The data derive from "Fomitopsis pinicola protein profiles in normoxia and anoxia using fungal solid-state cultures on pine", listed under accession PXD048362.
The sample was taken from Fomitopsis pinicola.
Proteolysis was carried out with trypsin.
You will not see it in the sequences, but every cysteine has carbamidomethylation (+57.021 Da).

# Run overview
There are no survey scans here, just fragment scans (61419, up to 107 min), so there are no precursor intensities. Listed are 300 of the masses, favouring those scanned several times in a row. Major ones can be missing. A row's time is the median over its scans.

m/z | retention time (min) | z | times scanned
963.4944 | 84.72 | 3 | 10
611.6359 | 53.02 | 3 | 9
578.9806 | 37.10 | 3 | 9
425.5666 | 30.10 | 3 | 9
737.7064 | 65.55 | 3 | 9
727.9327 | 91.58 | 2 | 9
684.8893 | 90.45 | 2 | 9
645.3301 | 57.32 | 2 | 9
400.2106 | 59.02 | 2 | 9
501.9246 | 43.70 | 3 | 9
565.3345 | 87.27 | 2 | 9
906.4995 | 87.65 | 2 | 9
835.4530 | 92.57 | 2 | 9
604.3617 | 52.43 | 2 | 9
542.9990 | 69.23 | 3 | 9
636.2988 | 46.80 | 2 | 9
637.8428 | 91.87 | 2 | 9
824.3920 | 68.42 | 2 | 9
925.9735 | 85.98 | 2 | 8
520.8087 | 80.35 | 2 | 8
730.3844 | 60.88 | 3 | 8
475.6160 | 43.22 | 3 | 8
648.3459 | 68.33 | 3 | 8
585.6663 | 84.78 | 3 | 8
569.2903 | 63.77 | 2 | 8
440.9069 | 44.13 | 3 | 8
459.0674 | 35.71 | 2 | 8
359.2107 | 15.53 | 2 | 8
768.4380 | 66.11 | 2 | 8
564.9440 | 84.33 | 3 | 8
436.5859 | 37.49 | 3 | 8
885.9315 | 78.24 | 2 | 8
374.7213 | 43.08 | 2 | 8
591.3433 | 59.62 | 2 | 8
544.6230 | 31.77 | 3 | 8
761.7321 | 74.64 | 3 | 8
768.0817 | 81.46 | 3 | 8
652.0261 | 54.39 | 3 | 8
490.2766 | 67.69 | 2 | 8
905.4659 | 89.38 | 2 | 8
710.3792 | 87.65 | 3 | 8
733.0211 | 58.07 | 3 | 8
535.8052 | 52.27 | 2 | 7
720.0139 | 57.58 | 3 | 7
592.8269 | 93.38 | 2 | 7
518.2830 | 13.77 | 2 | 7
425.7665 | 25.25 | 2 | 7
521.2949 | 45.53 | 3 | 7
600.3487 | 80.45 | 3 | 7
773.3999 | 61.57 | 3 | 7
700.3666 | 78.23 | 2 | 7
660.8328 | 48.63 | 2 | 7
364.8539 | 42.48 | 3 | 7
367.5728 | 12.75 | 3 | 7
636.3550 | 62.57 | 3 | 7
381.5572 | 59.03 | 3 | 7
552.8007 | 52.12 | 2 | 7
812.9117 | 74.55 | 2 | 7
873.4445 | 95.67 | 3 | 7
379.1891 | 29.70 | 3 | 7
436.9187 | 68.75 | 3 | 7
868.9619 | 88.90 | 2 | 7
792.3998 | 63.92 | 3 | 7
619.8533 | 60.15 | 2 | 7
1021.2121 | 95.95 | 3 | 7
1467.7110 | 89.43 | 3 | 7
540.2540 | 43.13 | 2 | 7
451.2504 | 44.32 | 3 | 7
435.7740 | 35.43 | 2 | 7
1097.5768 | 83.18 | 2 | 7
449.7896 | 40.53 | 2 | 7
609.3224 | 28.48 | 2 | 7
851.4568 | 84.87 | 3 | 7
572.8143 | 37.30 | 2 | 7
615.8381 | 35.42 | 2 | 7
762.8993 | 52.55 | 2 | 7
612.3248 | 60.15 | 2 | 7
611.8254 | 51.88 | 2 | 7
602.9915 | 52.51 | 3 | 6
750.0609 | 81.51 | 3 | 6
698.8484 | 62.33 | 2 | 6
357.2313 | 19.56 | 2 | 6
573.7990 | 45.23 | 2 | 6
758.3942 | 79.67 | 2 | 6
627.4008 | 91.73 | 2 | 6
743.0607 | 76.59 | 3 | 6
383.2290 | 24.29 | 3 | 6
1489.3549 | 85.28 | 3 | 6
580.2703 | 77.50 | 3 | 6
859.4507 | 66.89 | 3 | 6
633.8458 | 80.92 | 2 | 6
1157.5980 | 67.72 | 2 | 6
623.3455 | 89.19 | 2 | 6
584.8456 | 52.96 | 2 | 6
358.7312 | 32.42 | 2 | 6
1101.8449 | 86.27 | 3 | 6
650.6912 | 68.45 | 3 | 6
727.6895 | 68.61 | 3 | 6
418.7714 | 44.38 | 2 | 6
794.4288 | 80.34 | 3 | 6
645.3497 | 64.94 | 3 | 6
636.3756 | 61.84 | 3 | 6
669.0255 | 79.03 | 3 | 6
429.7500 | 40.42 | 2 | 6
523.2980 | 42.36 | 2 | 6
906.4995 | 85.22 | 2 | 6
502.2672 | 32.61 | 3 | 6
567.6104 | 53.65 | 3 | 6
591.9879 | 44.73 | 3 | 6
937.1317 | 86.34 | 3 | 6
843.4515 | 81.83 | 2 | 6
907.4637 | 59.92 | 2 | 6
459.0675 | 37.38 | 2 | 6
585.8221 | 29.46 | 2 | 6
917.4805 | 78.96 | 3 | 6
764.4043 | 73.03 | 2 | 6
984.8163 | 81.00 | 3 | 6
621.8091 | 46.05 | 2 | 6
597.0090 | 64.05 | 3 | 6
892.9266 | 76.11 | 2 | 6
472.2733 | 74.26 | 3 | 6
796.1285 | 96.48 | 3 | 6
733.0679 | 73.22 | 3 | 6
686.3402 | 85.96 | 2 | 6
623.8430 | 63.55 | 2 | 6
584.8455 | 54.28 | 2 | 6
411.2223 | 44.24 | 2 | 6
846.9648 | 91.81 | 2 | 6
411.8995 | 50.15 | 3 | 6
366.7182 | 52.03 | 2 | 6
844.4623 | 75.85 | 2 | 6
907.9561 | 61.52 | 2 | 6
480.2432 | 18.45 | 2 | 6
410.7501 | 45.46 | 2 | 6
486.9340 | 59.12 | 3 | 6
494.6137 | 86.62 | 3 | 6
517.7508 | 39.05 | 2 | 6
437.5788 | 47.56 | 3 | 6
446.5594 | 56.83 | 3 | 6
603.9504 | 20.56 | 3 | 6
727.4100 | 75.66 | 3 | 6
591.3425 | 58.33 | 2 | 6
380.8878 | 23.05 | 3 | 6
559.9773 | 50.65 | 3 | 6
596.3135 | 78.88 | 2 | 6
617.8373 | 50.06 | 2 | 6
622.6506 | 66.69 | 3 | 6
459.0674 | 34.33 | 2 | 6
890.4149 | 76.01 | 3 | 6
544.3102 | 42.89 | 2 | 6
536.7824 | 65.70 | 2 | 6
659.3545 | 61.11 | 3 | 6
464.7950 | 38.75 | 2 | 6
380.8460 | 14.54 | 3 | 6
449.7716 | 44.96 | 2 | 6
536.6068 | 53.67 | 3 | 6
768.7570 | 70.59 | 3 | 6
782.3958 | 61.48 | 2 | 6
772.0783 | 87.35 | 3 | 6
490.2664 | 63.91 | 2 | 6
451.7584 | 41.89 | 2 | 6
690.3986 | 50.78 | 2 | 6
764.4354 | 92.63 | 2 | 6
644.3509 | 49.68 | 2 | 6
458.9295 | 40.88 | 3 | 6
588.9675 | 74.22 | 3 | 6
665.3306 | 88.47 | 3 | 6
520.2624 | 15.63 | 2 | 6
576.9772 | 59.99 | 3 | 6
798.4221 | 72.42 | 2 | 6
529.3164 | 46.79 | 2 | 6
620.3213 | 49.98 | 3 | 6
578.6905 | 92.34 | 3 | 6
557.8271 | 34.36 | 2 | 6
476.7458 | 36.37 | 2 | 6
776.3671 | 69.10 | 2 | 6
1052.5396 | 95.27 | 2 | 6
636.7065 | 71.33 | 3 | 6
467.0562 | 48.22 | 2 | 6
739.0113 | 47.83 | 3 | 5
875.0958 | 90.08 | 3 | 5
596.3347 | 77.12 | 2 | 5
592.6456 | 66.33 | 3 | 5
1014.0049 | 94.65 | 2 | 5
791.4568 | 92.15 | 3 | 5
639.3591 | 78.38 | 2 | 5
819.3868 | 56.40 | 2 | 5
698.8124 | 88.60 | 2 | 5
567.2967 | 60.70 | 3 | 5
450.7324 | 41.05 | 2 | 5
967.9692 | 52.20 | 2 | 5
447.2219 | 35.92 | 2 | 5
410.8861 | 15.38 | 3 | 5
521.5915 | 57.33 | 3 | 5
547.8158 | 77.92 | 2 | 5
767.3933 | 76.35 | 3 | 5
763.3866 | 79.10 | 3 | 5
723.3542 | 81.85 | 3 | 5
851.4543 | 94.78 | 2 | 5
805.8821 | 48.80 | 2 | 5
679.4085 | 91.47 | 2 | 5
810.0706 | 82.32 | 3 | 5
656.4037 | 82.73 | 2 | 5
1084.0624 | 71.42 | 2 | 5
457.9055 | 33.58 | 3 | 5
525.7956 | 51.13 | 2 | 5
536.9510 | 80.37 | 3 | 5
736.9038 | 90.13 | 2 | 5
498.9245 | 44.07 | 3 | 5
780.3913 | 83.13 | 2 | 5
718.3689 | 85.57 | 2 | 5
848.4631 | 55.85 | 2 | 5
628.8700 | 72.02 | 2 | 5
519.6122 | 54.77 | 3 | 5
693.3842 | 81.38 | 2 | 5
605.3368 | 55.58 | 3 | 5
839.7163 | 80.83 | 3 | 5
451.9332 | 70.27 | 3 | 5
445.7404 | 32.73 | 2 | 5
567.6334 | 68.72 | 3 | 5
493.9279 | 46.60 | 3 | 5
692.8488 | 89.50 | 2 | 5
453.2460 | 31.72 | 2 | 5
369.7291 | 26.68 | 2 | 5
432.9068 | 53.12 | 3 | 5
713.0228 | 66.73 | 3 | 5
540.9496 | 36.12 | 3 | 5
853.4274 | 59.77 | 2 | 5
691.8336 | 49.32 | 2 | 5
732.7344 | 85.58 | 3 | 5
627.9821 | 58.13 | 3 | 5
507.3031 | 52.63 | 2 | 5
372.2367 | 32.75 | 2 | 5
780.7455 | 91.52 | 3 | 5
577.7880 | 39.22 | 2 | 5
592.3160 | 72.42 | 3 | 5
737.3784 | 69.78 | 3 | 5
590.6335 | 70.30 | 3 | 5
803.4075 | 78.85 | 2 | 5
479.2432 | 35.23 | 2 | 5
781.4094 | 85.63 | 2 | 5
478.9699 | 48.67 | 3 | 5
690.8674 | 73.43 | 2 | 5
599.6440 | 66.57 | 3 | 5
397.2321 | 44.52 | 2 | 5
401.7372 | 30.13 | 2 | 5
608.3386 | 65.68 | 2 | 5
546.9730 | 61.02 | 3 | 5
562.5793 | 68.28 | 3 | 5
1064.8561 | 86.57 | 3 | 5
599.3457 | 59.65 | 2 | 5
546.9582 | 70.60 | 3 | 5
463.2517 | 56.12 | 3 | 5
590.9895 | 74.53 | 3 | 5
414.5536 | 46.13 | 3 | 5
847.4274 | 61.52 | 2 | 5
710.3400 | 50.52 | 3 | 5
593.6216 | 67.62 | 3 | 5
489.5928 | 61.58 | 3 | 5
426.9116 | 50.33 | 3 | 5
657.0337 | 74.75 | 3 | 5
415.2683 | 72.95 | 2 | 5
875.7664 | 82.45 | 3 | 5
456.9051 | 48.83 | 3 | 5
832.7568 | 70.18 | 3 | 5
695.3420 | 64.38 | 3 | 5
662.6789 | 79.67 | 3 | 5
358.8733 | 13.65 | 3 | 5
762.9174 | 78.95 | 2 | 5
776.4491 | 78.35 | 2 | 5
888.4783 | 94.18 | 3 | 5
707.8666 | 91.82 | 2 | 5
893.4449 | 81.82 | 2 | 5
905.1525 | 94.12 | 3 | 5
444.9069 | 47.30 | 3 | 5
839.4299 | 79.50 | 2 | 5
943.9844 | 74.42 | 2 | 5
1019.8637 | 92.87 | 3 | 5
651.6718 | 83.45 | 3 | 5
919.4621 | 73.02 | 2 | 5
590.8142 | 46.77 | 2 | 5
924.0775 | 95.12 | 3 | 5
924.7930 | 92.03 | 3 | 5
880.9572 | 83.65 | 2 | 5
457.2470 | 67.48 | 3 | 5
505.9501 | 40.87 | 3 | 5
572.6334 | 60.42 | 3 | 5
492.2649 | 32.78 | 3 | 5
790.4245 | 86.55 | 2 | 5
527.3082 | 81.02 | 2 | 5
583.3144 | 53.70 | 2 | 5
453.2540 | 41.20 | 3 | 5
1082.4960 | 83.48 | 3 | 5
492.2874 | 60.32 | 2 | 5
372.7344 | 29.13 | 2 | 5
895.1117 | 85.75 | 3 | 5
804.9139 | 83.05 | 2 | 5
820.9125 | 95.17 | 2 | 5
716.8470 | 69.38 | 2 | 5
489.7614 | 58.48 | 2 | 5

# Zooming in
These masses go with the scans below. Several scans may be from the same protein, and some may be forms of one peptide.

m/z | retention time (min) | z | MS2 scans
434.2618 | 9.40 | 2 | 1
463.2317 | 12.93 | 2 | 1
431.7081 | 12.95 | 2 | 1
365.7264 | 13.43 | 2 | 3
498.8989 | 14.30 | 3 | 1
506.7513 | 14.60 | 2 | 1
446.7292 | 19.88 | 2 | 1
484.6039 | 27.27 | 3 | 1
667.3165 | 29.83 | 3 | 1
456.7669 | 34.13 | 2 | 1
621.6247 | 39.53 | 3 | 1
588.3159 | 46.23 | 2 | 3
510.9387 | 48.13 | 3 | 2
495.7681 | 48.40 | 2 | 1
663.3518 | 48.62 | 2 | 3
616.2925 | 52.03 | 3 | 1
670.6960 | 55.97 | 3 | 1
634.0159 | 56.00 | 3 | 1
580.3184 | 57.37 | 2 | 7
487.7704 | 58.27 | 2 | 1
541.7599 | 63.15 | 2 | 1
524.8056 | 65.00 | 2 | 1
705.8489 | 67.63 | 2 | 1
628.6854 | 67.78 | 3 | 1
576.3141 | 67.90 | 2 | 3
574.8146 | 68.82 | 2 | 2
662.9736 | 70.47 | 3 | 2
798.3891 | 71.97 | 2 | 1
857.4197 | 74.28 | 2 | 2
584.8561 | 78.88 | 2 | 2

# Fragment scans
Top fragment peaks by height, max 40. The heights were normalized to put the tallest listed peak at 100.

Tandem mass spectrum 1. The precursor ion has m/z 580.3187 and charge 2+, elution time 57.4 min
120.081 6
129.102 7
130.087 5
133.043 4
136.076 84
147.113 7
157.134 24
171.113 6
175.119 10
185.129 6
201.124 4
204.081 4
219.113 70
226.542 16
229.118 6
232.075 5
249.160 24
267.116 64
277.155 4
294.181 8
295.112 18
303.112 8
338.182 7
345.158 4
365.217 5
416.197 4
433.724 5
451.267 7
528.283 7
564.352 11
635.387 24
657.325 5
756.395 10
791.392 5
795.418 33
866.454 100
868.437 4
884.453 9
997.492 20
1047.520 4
Peak identities:
y1 +R 175.12
y7 791.39
b2 +AV 171.11
immonium F 120.08
Best hit: AVVVGSPPMFR [90%]
Probably mixed in: YMACALLYR, 2+, precursor 580.78. Ions: b2 295.11, y2 338.18, y3 451.27, y4 564.35, y5 635.39, y6 795.42, y7 866.45, y8 997.49

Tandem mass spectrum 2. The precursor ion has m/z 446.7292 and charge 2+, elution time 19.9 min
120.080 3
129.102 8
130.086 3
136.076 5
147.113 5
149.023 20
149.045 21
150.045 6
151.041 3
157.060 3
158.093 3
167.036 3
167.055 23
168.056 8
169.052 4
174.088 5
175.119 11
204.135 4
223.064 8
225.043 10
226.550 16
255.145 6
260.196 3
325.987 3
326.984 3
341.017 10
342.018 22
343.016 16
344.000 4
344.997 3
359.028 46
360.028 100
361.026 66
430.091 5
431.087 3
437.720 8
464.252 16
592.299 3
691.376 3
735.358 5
Peak identities:
y1 +K 147.11
y2 +G 204.14
y4 +PY 464.25
y7 +GGI 691.38
y1-H2O 129.10
y1-NH3 130.09
a2 174.09
p-H2O^2 437.72
immonium Y 136.08
Best hit: NSGGIPYGK [90%]

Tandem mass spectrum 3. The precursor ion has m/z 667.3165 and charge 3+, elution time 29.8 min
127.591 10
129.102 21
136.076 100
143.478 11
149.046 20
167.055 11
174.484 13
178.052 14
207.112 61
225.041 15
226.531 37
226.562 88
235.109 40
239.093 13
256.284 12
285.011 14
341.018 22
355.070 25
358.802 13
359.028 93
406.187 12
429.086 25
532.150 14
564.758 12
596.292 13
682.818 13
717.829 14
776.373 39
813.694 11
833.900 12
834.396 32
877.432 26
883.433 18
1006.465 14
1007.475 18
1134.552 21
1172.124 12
Peak identities:
y3 +CAR 406.19
y6 +QEL 776.37
y7 +T 877.43
y8 +E 1006.47
y9 +K 1134.55
y14^2 833.90
y15^2 +V 883.43
b2 +YA 235.11
a2 207.11
immonium Y 136.08
Best hit: YAVDTQSTKETQELCAR [90%]

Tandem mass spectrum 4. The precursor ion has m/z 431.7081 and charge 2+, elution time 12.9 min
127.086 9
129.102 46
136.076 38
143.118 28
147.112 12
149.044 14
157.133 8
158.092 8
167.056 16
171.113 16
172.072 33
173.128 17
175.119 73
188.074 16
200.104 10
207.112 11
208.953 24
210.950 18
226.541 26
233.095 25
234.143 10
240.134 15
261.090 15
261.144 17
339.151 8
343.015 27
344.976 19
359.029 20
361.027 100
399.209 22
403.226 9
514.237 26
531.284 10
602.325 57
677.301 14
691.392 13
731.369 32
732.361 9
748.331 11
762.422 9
Peak identities:
y1 +R 175.12
y3 +VE 403.23
y4 +Q 531.28
y5 +A 602.33
y6 +E 731.37
b2 +ME 261.09
y1-NH3 158.09
a2 233.10
Best hit: MEAQVER [85%] or other [15%]

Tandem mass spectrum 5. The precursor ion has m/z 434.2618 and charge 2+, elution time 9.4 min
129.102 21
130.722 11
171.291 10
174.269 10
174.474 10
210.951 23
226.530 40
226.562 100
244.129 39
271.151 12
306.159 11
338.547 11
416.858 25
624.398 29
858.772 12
Peak identities:
y2 +PQ 244.13
b2 +NR 271.15
b5 +KPK 624.40
Best hit: NRKPKPQ [90%]

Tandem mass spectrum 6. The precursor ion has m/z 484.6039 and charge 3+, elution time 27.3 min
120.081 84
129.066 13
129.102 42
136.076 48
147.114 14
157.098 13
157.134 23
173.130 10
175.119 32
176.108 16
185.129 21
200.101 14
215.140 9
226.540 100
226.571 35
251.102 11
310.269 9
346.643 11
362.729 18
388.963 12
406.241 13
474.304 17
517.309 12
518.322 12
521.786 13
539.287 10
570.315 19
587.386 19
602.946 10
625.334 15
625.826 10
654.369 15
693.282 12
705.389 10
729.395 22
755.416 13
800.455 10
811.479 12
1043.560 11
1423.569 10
Peak identities:
y1 +R 175.12
y4 +TQL 517.31
y5 +H 654.37
y6 +T 755.42
y9^2 +SSL 521.79
y10^2 +P 570.32
b2 +IA 185.13
y11-H2O^2 625.33
y11-NH3^2 625.83
a2 157.13
Best hit: IAQPSSLTHTQLR [99%]

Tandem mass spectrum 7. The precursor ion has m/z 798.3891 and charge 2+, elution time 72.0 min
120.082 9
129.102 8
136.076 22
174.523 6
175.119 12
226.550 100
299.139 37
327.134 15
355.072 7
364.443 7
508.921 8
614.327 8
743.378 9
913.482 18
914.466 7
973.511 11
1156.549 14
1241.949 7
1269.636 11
Peak identities:
y1 +R 175.12
y5 614.33
y6 +E 743.38
y8 +GL 913.48
y10 +DQ 1156.55
y11 +L 1269.64
b2 +YY 327.13
a2 299.14
immonium Y 136.08
Best hit: YYLDQGLENPLDR [99%]

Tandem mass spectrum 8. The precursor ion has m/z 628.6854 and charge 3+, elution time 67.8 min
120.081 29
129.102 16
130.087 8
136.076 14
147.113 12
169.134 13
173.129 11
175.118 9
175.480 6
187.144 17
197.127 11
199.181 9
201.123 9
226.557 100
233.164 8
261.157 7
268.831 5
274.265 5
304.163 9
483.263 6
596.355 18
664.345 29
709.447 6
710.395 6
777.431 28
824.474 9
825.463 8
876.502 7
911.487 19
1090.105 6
Peak identities:
y1 +R 175.12
y5^2 304.16
y6 +G 664.35
y7 +I 777.43
y8 +V 876.50
b5 483.26
b6 +I 596.36
b7 +L 709.45
b8 +D 824.47
b9 +S 911.49
Best hit: RPSAAILDSPVIGMTSIR [99%]

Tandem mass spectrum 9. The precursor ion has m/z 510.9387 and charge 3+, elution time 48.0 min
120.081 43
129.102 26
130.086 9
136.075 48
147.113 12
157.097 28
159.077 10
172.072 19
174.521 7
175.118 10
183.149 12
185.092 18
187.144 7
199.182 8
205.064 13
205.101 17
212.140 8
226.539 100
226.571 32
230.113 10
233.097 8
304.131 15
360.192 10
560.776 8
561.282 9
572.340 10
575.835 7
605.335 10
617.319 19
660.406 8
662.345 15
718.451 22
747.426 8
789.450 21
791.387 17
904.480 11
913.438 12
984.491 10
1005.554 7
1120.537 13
Peak identities:
y1 +R 175.12
y5 662.35
y6 +E 791.39
y7 +L 904.48
y9 +DT 1120.54
y9^2 560.78
y10^2 +L 617.32
b2 +SP 185.09
a2 157.10
y9^2 isotope 561.28
Best hit: SPILDTLEETKER [75%] or SPLLDTLEETKER [25%]
Mass alone cannot separate the I and L versions.

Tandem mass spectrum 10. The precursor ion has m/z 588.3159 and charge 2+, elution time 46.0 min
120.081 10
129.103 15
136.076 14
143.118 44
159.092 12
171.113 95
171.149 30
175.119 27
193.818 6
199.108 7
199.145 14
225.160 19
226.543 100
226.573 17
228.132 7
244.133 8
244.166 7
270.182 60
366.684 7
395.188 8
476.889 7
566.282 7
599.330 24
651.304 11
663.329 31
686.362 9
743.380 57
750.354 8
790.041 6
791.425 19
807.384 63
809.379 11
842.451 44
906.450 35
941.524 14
Compared with scan 1, the neutral mass is about 15.99 Da heavier. Recurring here: that scan's b2 and y1. Moved by the same mass: scan 1's y7 to 807.38.
Peak identities:
y1 +R 175.12
y4 +PM(+15.99)F 566.28
y5 +P 663.33
y6 +S 750.35
y7 +G 807.38
y8 +V 906.45
b2 +AV 171.11
b3 +V 270.18
y5-CH4SO 599.33
y6-CH4SO 686.36
y7-CH4SO 743.38
y7-H2O^2 395.19
y8-CH4SO 842.45
y9-CH4SO 941.52
a2 143.12
internal VV-CO 171.15
internal VV 199.15
immonium F 120.08
Best hit: AVVVGSPPM(+15.99)FR [99%]

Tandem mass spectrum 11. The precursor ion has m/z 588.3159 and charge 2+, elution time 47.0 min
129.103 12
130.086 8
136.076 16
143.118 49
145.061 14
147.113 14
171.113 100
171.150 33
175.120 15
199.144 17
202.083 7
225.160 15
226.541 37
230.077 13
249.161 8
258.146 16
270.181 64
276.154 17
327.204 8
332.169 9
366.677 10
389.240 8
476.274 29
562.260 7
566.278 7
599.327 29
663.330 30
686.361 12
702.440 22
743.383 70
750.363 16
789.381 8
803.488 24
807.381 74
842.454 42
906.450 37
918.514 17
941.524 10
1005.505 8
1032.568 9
Same precursor as scan 10. Recurring here: that scan's b2, b3, y1, y4, y5, y6, y7 and y8.
Peak identities:
y1 +R 175.12
y4 +PM(+15.99)F 566.28
y5 +P 663.33
y5^2 332.17
y6 +S 750.36
y7 +G 807.38
y8 +V 906.45
y9 +V 1005.51
b2 +AV 171.11
b3 +V 270.18
y5-CH4SO 599.33
y6-CH4SO 686.36
y6-H2O^2 366.68
y7-CH4SO 743.38
y7-H2O 789.38
y8-CH4SO 842.45
y9-CH4SO 941.52
a2 143.12
internal VV-CO 171.15
internal VV 199.14
Best hit: AVVVGSPPM(+15.99)FR [99%]
Probably mixed in: GSNDTLLSIEK, 2+, precursor 588.81. Ions: b2 145.06, y1 147.11, y2 276.15, y3 389.24, y4 476.27, y6 702.44, y7 803.49, y8 918.51

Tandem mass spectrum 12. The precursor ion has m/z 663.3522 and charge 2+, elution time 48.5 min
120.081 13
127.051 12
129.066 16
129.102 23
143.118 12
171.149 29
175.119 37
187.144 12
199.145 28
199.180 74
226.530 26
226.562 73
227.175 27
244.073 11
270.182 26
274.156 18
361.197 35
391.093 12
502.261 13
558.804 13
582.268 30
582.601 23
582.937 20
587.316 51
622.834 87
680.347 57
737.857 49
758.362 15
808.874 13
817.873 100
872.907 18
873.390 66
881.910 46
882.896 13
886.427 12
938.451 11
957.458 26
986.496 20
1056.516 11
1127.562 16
Peak identities:
y1 +R 175.12
y2 +W 361.20
y6 758.36
y7 +Q 886.43
y8 +A 957.46
y9 +V 1056.52
y10 +A 1127.56
b2 +VV 199.15
b3 +A 270.18
a2 171.15
Best hit: VVAVAQNPADWR [99%]

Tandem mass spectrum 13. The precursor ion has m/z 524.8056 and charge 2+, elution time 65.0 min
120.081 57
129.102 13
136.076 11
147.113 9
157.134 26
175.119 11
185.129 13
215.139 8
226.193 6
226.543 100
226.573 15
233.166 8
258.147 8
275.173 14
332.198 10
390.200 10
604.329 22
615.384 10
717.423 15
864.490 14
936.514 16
Peak identities:
y1 +K 147.11
y2 +Q 275.17
y3 +D 390.20
y5 +TI 604.33
y6 +L 717.42
y7 +F 864.49
b2 +LA 185.13
b3 +F 332.20
y1-H2O 129.10
y2-NH3 258.15
a2 157.13
internal LT 215.14
immonium F 120.08
Best hit: LAFLTIDQK [99%]

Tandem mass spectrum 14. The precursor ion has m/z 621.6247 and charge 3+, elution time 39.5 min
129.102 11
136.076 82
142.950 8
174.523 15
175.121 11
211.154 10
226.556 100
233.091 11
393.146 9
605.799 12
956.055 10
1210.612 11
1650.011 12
Peak identities:
y1 +R 175.12
y10 1210.61
y10^2 605.80
b3 +YND 393.15
immonium Y 136.08
Best hit: YNDLM(+15.99)TQSDKDFITR [60%] or other [40%]

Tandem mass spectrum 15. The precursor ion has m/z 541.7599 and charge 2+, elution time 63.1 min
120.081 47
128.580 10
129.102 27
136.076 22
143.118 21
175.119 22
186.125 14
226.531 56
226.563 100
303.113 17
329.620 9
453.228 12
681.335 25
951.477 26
Peak identities:
y1 +R 175.12
y3 +FM 453.23
y5 +DI 681.34
y8 +GNV 951.48
b3 +MGN 303.11
immonium F 120.08
Best hit: MGNVDIFMR [99%]

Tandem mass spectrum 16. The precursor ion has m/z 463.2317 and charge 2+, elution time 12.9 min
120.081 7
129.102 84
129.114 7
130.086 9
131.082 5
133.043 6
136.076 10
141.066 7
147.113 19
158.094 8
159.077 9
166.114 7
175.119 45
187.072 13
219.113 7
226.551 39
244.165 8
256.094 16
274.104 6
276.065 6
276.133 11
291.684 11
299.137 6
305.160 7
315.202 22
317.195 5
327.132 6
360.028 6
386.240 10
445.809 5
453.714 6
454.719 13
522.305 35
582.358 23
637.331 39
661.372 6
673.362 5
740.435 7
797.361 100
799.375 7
Peak identities:
y1 +R 175.12
y4 +TFV 522.31
y5 +D 637.33
y6 +C 797.36
y1-NH3 158.09
p-NH3^2 454.72
immonium F 120.08
immonium R 129.11
immonium C(cam) 133.04
Best hit: KCDTFVR [98%]
Probably mixed in: ADSAPVAPAK, 2+, precursor 463.75. Ions: y1 147.11, b2 187.07, b3 274.10, y3 315.20, y4 386.24, y6 582.36, y8 740.44

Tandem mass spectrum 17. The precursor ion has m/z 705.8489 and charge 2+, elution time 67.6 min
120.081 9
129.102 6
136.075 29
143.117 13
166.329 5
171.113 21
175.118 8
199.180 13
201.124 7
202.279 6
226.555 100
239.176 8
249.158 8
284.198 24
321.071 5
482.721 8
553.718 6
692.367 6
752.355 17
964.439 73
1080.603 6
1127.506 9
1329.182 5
Peak identities:
y1 +R 175.12
y6 752.36
y8 +PD 964.44
y8^2 482.72
y9 +Y 1127.51
b2 +GL 171.11
b3 +L 284.20
a2 143.12
immonium F 120.08
immonium Y 136.08
Best hit: GLLYPDTFAEER [90%]

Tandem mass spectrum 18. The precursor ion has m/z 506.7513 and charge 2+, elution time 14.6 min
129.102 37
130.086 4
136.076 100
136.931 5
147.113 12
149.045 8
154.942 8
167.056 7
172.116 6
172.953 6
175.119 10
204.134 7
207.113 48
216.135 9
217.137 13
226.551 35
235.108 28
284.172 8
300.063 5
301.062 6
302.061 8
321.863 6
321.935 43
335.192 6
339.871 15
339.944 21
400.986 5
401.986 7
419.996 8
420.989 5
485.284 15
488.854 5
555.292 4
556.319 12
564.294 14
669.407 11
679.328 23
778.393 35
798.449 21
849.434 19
Peak identities:
y1 +K 147.11
y3 +ST 335.19
y5 +TQ 564.29
y6 +D 679.33
y7 +V 778.39
y8 +A 849.43
b2 +YA 235.11
y1-H2O 129.10
y1-NH3 130.09
a2 207.11
immonium Y 136.08
Best hit: YAVDTQSTK [99%]

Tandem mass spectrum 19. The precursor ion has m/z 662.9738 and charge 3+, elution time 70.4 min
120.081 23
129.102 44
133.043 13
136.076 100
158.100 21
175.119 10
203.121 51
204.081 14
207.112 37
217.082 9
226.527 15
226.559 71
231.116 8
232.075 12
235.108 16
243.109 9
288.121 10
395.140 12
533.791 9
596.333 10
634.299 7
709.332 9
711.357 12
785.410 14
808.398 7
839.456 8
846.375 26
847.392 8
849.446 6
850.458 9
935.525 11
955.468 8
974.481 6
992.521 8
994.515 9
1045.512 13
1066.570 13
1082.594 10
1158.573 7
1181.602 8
Peak identities:
y4 634.30
y6 +PD 846.38
y7 +K 974.48
y8 +A 1045.51
y9 +I 1158.57
b2 +YA 235.11
b3 +C 395.14
y1-H2O 129.10
a2 207.11
immonium C(cam) 133.04
immonium Y 136.08
Best hit: YACAYEAIAKPDWWDK [90%]

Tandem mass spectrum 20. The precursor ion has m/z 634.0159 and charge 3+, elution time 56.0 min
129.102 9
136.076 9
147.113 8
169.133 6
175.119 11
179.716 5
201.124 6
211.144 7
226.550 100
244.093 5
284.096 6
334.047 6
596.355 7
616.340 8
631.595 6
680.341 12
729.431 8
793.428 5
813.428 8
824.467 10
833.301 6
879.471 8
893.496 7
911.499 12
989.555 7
Against scan 8, the neutral mass is about 15.99 Da heavier. Shared peaks include that scan's b6, b8, b9 and y1. Moved by the same mass: that scan's y6 to 680.34, y7 to 793.43.
Peak identities:
y1 +R 175.12
y6 680.34
y7 +I 793.43
y9 +PV 989.56
b6 596.36
b8 +LD 824.47
b9 +S 911.50
y6-CH4SO 616.34
y7-CH4SO 729.43
b9-H2O 893.50
Best hit: RPSAAILDSPVIGM(+15.99)TSIR [90%]

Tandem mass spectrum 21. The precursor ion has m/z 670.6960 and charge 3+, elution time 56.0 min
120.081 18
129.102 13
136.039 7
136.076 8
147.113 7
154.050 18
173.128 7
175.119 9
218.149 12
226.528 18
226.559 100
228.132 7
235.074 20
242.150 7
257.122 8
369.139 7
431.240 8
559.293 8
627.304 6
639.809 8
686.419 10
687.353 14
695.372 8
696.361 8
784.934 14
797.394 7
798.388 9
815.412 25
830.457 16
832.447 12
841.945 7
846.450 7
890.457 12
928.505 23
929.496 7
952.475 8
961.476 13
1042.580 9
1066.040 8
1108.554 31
Peak identities:
y1 +R 175.12
y3 +QQ 431.24
y4 +Q 559.29
y5 +Q 687.35
y6 +Q 815.41
y7 +L 928.51
y6-NH3 798.39
b6-H2O 695.37
b6-NH3 696.36
b8-NH3 952.48
Best hit: QTLLQEQQLLQQQQQR [90%]

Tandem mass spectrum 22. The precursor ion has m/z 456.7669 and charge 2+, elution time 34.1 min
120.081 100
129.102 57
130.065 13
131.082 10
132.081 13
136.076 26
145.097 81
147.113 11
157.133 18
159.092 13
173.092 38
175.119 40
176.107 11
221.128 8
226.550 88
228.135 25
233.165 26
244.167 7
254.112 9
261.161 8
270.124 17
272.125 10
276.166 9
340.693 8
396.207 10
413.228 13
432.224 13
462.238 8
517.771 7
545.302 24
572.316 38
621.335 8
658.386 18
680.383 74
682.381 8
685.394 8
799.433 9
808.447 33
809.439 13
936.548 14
Peak identities:
y1 +R 175.12
y5 572.32
y6 +L 685.39
y7 +N 799.43
b2 +LN 228.14
b6-H2O 621.34
Best hit: LNLPSNVR [75%] or other [25%]

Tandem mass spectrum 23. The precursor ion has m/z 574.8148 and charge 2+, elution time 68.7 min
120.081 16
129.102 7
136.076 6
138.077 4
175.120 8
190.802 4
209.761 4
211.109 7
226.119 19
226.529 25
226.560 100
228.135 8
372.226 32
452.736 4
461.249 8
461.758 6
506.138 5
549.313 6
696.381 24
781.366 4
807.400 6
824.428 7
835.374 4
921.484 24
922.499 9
Peak identities:
y1 +R 175.12
y5 549.31
y6 +F 696.38
y7 +Q 824.43
y8 +P 921.48
y8^2 461.25
b2 +LN 228.14
y7-NH3 807.40
y8-NH3^2 452.74
b2-NH3 211.11
immonium F 120.08
Best hit: LNPQFGGLFR [99%]

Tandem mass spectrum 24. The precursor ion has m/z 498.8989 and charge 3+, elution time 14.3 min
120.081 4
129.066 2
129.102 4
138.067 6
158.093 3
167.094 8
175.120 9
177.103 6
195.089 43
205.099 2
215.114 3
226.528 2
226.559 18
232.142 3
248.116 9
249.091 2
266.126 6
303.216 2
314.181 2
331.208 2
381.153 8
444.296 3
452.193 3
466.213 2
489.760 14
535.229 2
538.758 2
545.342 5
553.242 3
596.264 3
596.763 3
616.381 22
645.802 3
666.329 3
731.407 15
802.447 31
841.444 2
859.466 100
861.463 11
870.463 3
Peak identities:
y1 +R 175.12
y2 +K 303.22
y8^2 538.76
y9^2 +D 596.26
y10^2 +V 645.80
b2 +GF 205.10
y1-NH3 158.09
a2 177.10
immonium F 120.08
y9^2 isotope 596.76
Best hit: GFVDDDEEREKR [90%]
Probably mixed in: HGADATIVGR, 2+, precursor 498.76. Ions: b2 195.09, y2 232.14, b3 266.13, y3 331.21, b4 381.15, y4 444.30, b5 452.19, y5 545.34, b6 553.24, y6 616.38, b7 666.33, y7 731.41, y8 802.45, y9 859.47

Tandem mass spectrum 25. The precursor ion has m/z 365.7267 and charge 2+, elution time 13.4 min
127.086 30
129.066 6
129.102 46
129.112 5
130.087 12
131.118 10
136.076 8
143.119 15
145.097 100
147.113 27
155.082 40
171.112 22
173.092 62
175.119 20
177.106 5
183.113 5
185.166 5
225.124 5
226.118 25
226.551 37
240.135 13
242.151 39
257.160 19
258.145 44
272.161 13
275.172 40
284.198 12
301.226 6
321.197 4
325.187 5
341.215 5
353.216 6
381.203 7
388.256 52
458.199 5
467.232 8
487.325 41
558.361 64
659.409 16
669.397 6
Peak identities:
y1 +K 147.11
y2 +Q 275.17
y3 +L 388.26
y4 +V 487.33
y5 +A 558.36
y6 +T 659.41
b2 +AT 173.09
y1-H2O 129.10
y1-NH3 130.09
y2-H2O 257.16
y2-NH3 258.15
b2-H2O 155.08
b3-H2O 226.12
b4-H2O 325.19
a2 145.10
internal AV-CO 143.12
internal AV 171.11
internal LQ 242.15
internal TAV 272.16
internal AVL 284.20
Best hit: ATAVLQK [99%]

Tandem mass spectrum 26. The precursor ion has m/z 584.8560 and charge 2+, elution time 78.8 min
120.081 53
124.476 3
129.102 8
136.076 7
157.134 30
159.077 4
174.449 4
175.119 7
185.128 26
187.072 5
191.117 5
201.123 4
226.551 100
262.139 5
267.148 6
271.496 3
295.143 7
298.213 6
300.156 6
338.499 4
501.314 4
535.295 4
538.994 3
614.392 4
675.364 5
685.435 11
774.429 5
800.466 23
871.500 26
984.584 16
Peak identities:
y1 +R 175.12
y4 +NLV 501.31
y5 +I 614.39
y6 +A 685.44
y7 +D 800.47
y8 +A 871.50
y9 +L 984.58
b2 +AI 185.13
b3 +L 298.21
a2 157.13
internal LAD 300.16
Best hit: AILADAINLVR [99%]

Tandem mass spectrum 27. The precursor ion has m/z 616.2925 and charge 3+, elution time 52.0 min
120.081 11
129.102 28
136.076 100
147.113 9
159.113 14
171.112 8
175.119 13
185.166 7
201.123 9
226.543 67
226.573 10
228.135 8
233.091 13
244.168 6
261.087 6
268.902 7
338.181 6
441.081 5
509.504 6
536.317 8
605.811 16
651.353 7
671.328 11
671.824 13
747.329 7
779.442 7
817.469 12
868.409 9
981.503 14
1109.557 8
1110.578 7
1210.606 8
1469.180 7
Peak identities:
y1 +R 175.12
y4 +FIT 536.32
y5 +D 651.35
y6 +K 779.44
y8 +SD 981.50
y9 +Q 1109.56
y10 +T 1210.61
y10^2 605.81
y11^2 +M 671.33
b2-NH3 261.09
immonium F 120.08
immonium Y 136.08
y11^2 isotope 671.82
Best hit: YNDLMTQSDKDFITR [99%]

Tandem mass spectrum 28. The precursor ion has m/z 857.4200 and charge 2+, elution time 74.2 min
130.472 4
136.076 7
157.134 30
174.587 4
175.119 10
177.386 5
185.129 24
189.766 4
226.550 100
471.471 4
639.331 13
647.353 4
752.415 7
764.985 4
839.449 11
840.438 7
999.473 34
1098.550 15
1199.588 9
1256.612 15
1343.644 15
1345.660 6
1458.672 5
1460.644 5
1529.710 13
Peak identities:
y1 +R 175.12
y5 639.33
y6 +I 752.42
y7 +S 839.45
y8 +C 999.47
y9 +V 1098.55
y10 +T 1199.59
y11 +G 1256.61
y12 +S 1343.64
y13 +D 1458.67
y14 +A 1529.71
b2 +AI 185.13
a2 157.13
immonium Y 136.08
Best hit: AIADSGTVCSIGYMLR [99%]

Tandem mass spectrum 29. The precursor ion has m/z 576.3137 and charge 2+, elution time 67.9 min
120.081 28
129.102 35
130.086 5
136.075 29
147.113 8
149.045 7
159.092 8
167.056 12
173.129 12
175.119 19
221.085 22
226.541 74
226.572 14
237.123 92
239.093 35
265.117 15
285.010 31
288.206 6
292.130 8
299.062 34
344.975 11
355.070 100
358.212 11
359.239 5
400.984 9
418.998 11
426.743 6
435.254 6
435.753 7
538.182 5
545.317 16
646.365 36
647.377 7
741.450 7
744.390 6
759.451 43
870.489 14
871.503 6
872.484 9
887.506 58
Peak identities:
y1 +R 175.12
y2 +I 288.21
y3 +A 359.24
y4 +W 545.32
y5 +T 646.37
y6 +L 759.45
y7 +Q 887.51
b2 +TY 265.12
y7-NH3 870.49
y7-H2O^2 435.25
a2 237.12
internal YQ 292.13
immonium Y 136.08
immonium W 159.09
y7-H2O^2 isotope 435.75
Best hit: TYQLTWAIR [99%]

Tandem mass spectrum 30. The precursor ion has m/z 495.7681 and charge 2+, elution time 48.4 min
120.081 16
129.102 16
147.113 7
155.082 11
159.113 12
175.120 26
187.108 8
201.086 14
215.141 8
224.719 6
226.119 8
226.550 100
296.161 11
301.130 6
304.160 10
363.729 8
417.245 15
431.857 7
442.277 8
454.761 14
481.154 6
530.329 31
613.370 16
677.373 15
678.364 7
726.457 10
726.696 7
Peak identities:
y1 +R 175.12
y2 +E 304.16
y3 +L 417.25
y4 +I 530.33
y5 +M(+15.99) 677.37
b2 +EA 201.09
y5-CH4SO 613.37
b3-H2O 296.16
Best hit: EALM(+15.99)ILER [99%]

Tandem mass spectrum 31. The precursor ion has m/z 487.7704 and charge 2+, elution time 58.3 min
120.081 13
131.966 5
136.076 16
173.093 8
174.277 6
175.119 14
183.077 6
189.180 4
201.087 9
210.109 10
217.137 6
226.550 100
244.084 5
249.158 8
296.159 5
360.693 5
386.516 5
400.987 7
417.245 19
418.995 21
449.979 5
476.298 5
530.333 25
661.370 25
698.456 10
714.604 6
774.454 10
Relative to scan 30, this peptide measures about 16.00 Da lighter. Recurring here: that scan's b2, y1, y3 and y4. Shifted by that mass: that scan's y5 to 661.37.
Peak identities:
y1 +R 175.12
y3 +LE 417.25
y4 +I 530.33
y5 +M 661.37
y6 +L 774.45
b2 +EA 201.09
b2-H2O 183.08
b3-H2O 296.16
a2 173.09
Best hit: EALMILER [99%]

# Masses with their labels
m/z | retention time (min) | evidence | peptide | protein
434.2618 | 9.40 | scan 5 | NRKPKPQ | NAD binding dehydrogenase (S8ETQ8)
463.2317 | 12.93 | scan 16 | KCDTFVR | NAD binding dehydrogenase (S8ETQ8)
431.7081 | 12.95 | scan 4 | MEAQVER | mRNA decay factor PAT1 domain-containing protein (S8E7U4)
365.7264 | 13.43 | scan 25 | ATAVLQK | NAD binding dehydrogenase (S8ETQ8)
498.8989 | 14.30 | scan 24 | GFVDDDEEREKR | mRNA decay factor PAT1 domain-containing protein (S8E7U4)
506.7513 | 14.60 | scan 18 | YAVDTQSTK | NAD-binding protein (S8F5T6)
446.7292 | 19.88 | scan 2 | NSGGIPYGK | mRNA decay factor PAT1 domain-containing protein (S8E7U4)
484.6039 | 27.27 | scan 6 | IAQPSSLTHTQLR | mRNA decay factor PAT1 domain-containing protein (S8E7U4)
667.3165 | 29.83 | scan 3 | YAVDTQSTKETQELCAR | NAD-binding protein (S8F5T6)
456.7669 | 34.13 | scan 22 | LNLPSNVR (uncertain) | Dynein heavy chain, cytoplasmic (S8DMC6), if the peptide is right
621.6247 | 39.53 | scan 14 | YNDLM(+15.99)TQSDKDFITR (uncertain) | mRNA decay factor PAT1 domain-containing protein (S8E7U4), if the peptide is right
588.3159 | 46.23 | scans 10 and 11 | AVVVGSPPM(+15.99)FR | NAD binding dehydrogenase (S8ETQ8)
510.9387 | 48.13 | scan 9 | SPILDTLEETKER (I or L uncertain) | mRNA decay factor PAT1 domain-containing protein (S8E7U4)
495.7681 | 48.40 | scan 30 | EALM(+15.99)ILER | mRNA decay factor PAT1 domain-containing protein (S8E7U4)
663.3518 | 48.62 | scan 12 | VVAVAQNPADWR | NAD-binding protein (S8F5T6)
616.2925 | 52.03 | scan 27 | YNDLMTQSDKDFITR | mRNA decay factor PAT1 domain-containing protein (S8E7U4)
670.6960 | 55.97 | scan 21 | QTLLQEQQLLQQQQQR | mRNA decay factor PAT1 domain-containing protein (S8E7U4)
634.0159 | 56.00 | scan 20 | RPSAAILDSPVIGM(+15.99)TSIR | NAD binding dehydrogenase (S8ETQ8)
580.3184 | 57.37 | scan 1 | AVVVGSPPMFR | NAD binding dehydrogenase (S8ETQ8)
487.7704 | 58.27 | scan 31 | EALMILER | mRNA decay factor PAT1 domain-containing protein (S8E7U4)
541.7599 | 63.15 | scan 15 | MGNVDIFMR | mRNA decay factor PAT1 domain-containing protein (S8E7U4)
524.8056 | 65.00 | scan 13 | LAFLTIDQK | Dynein heavy chain, cytoplasmic (S8DMC6)
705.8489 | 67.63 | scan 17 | GLLYPDTFAEER | Heme peroxidase (S8DVE2)
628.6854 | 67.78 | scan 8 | RPSAAILDSPVIGMTSIR | NAD binding dehydrogenase (S8ETQ8)
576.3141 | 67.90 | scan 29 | TYQLTWAIR | NAD binding dehydrogenase (S8ETQ8)
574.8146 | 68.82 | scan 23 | LNPQFGGLFR | Heme peroxidase (S8DVE2)
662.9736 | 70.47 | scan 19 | YACAYEAIAKPDWWDK | NAD binding dehydrogenase (S8ETQ8)
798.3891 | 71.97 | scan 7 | YYLDQGLENPLDR | Dynein heavy chain, cytoplasmic (S8DMC6)
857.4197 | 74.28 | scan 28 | AIADSGTVCSIGYMLR | NAD binding dehydrogenase (S8ETQ8)
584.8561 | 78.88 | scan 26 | AILADAINLVR | Heme peroxidase (S8DVE2)

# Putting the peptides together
- Scans 1, 5, 8, 10, 11, 16, 19, 20, 25, 28 and 29: 8 peptides of NAD binding dehydrogenase (FOMPIDRAFT_1021223, S8ETQ8, Fomitopsis schrenkii). These scans cover residues 6-23, 108-121, 148-158, 203-218, 244-259, 426-434 and 440-446 of its 446 residues.
- Scans 2, 4, 6, 9, 15, 21, 24, 27, 30 and 31: 9 peptides of mRNA decay factor PAT1 domain-containing protein (FOMPIDRAFT_1162721, S8E7U4, Fomitopsis schrenkii). These scans cover residues 214-226, 287-302, 458-472, 538-544, 644-651, 753-765, 884-892 and 940-960 of its 971 residues. Scan 14 may belong here too.
- Scans 3, 12 and 18: 3 peptides of NAD-binding protein (FOMPIDRAFT_79861, S8F5T6, Fomitopsis schrenkii). These scans cover residues 32-43 and 218-234 of its 345 residues.
- Scans 7 and 13: 2 peptides of Dynein heavy chain, cytoplasmic (FOMPIDRAFT_150781, S8DMC6, Fomitopsis schrenkii). These scans cover residues 713-725 and 2778-2786 of its 3482 residues. Scan 22 may belong here too.
- Scans 17, 23 and 26: 3 peptides of Heme peroxidase (FOMPIDRAFT_1052690, S8DVE2, Fomitopsis schrenkii). These scans cover residues 266-277, 579-589 and 968-977 of its 1111 residues.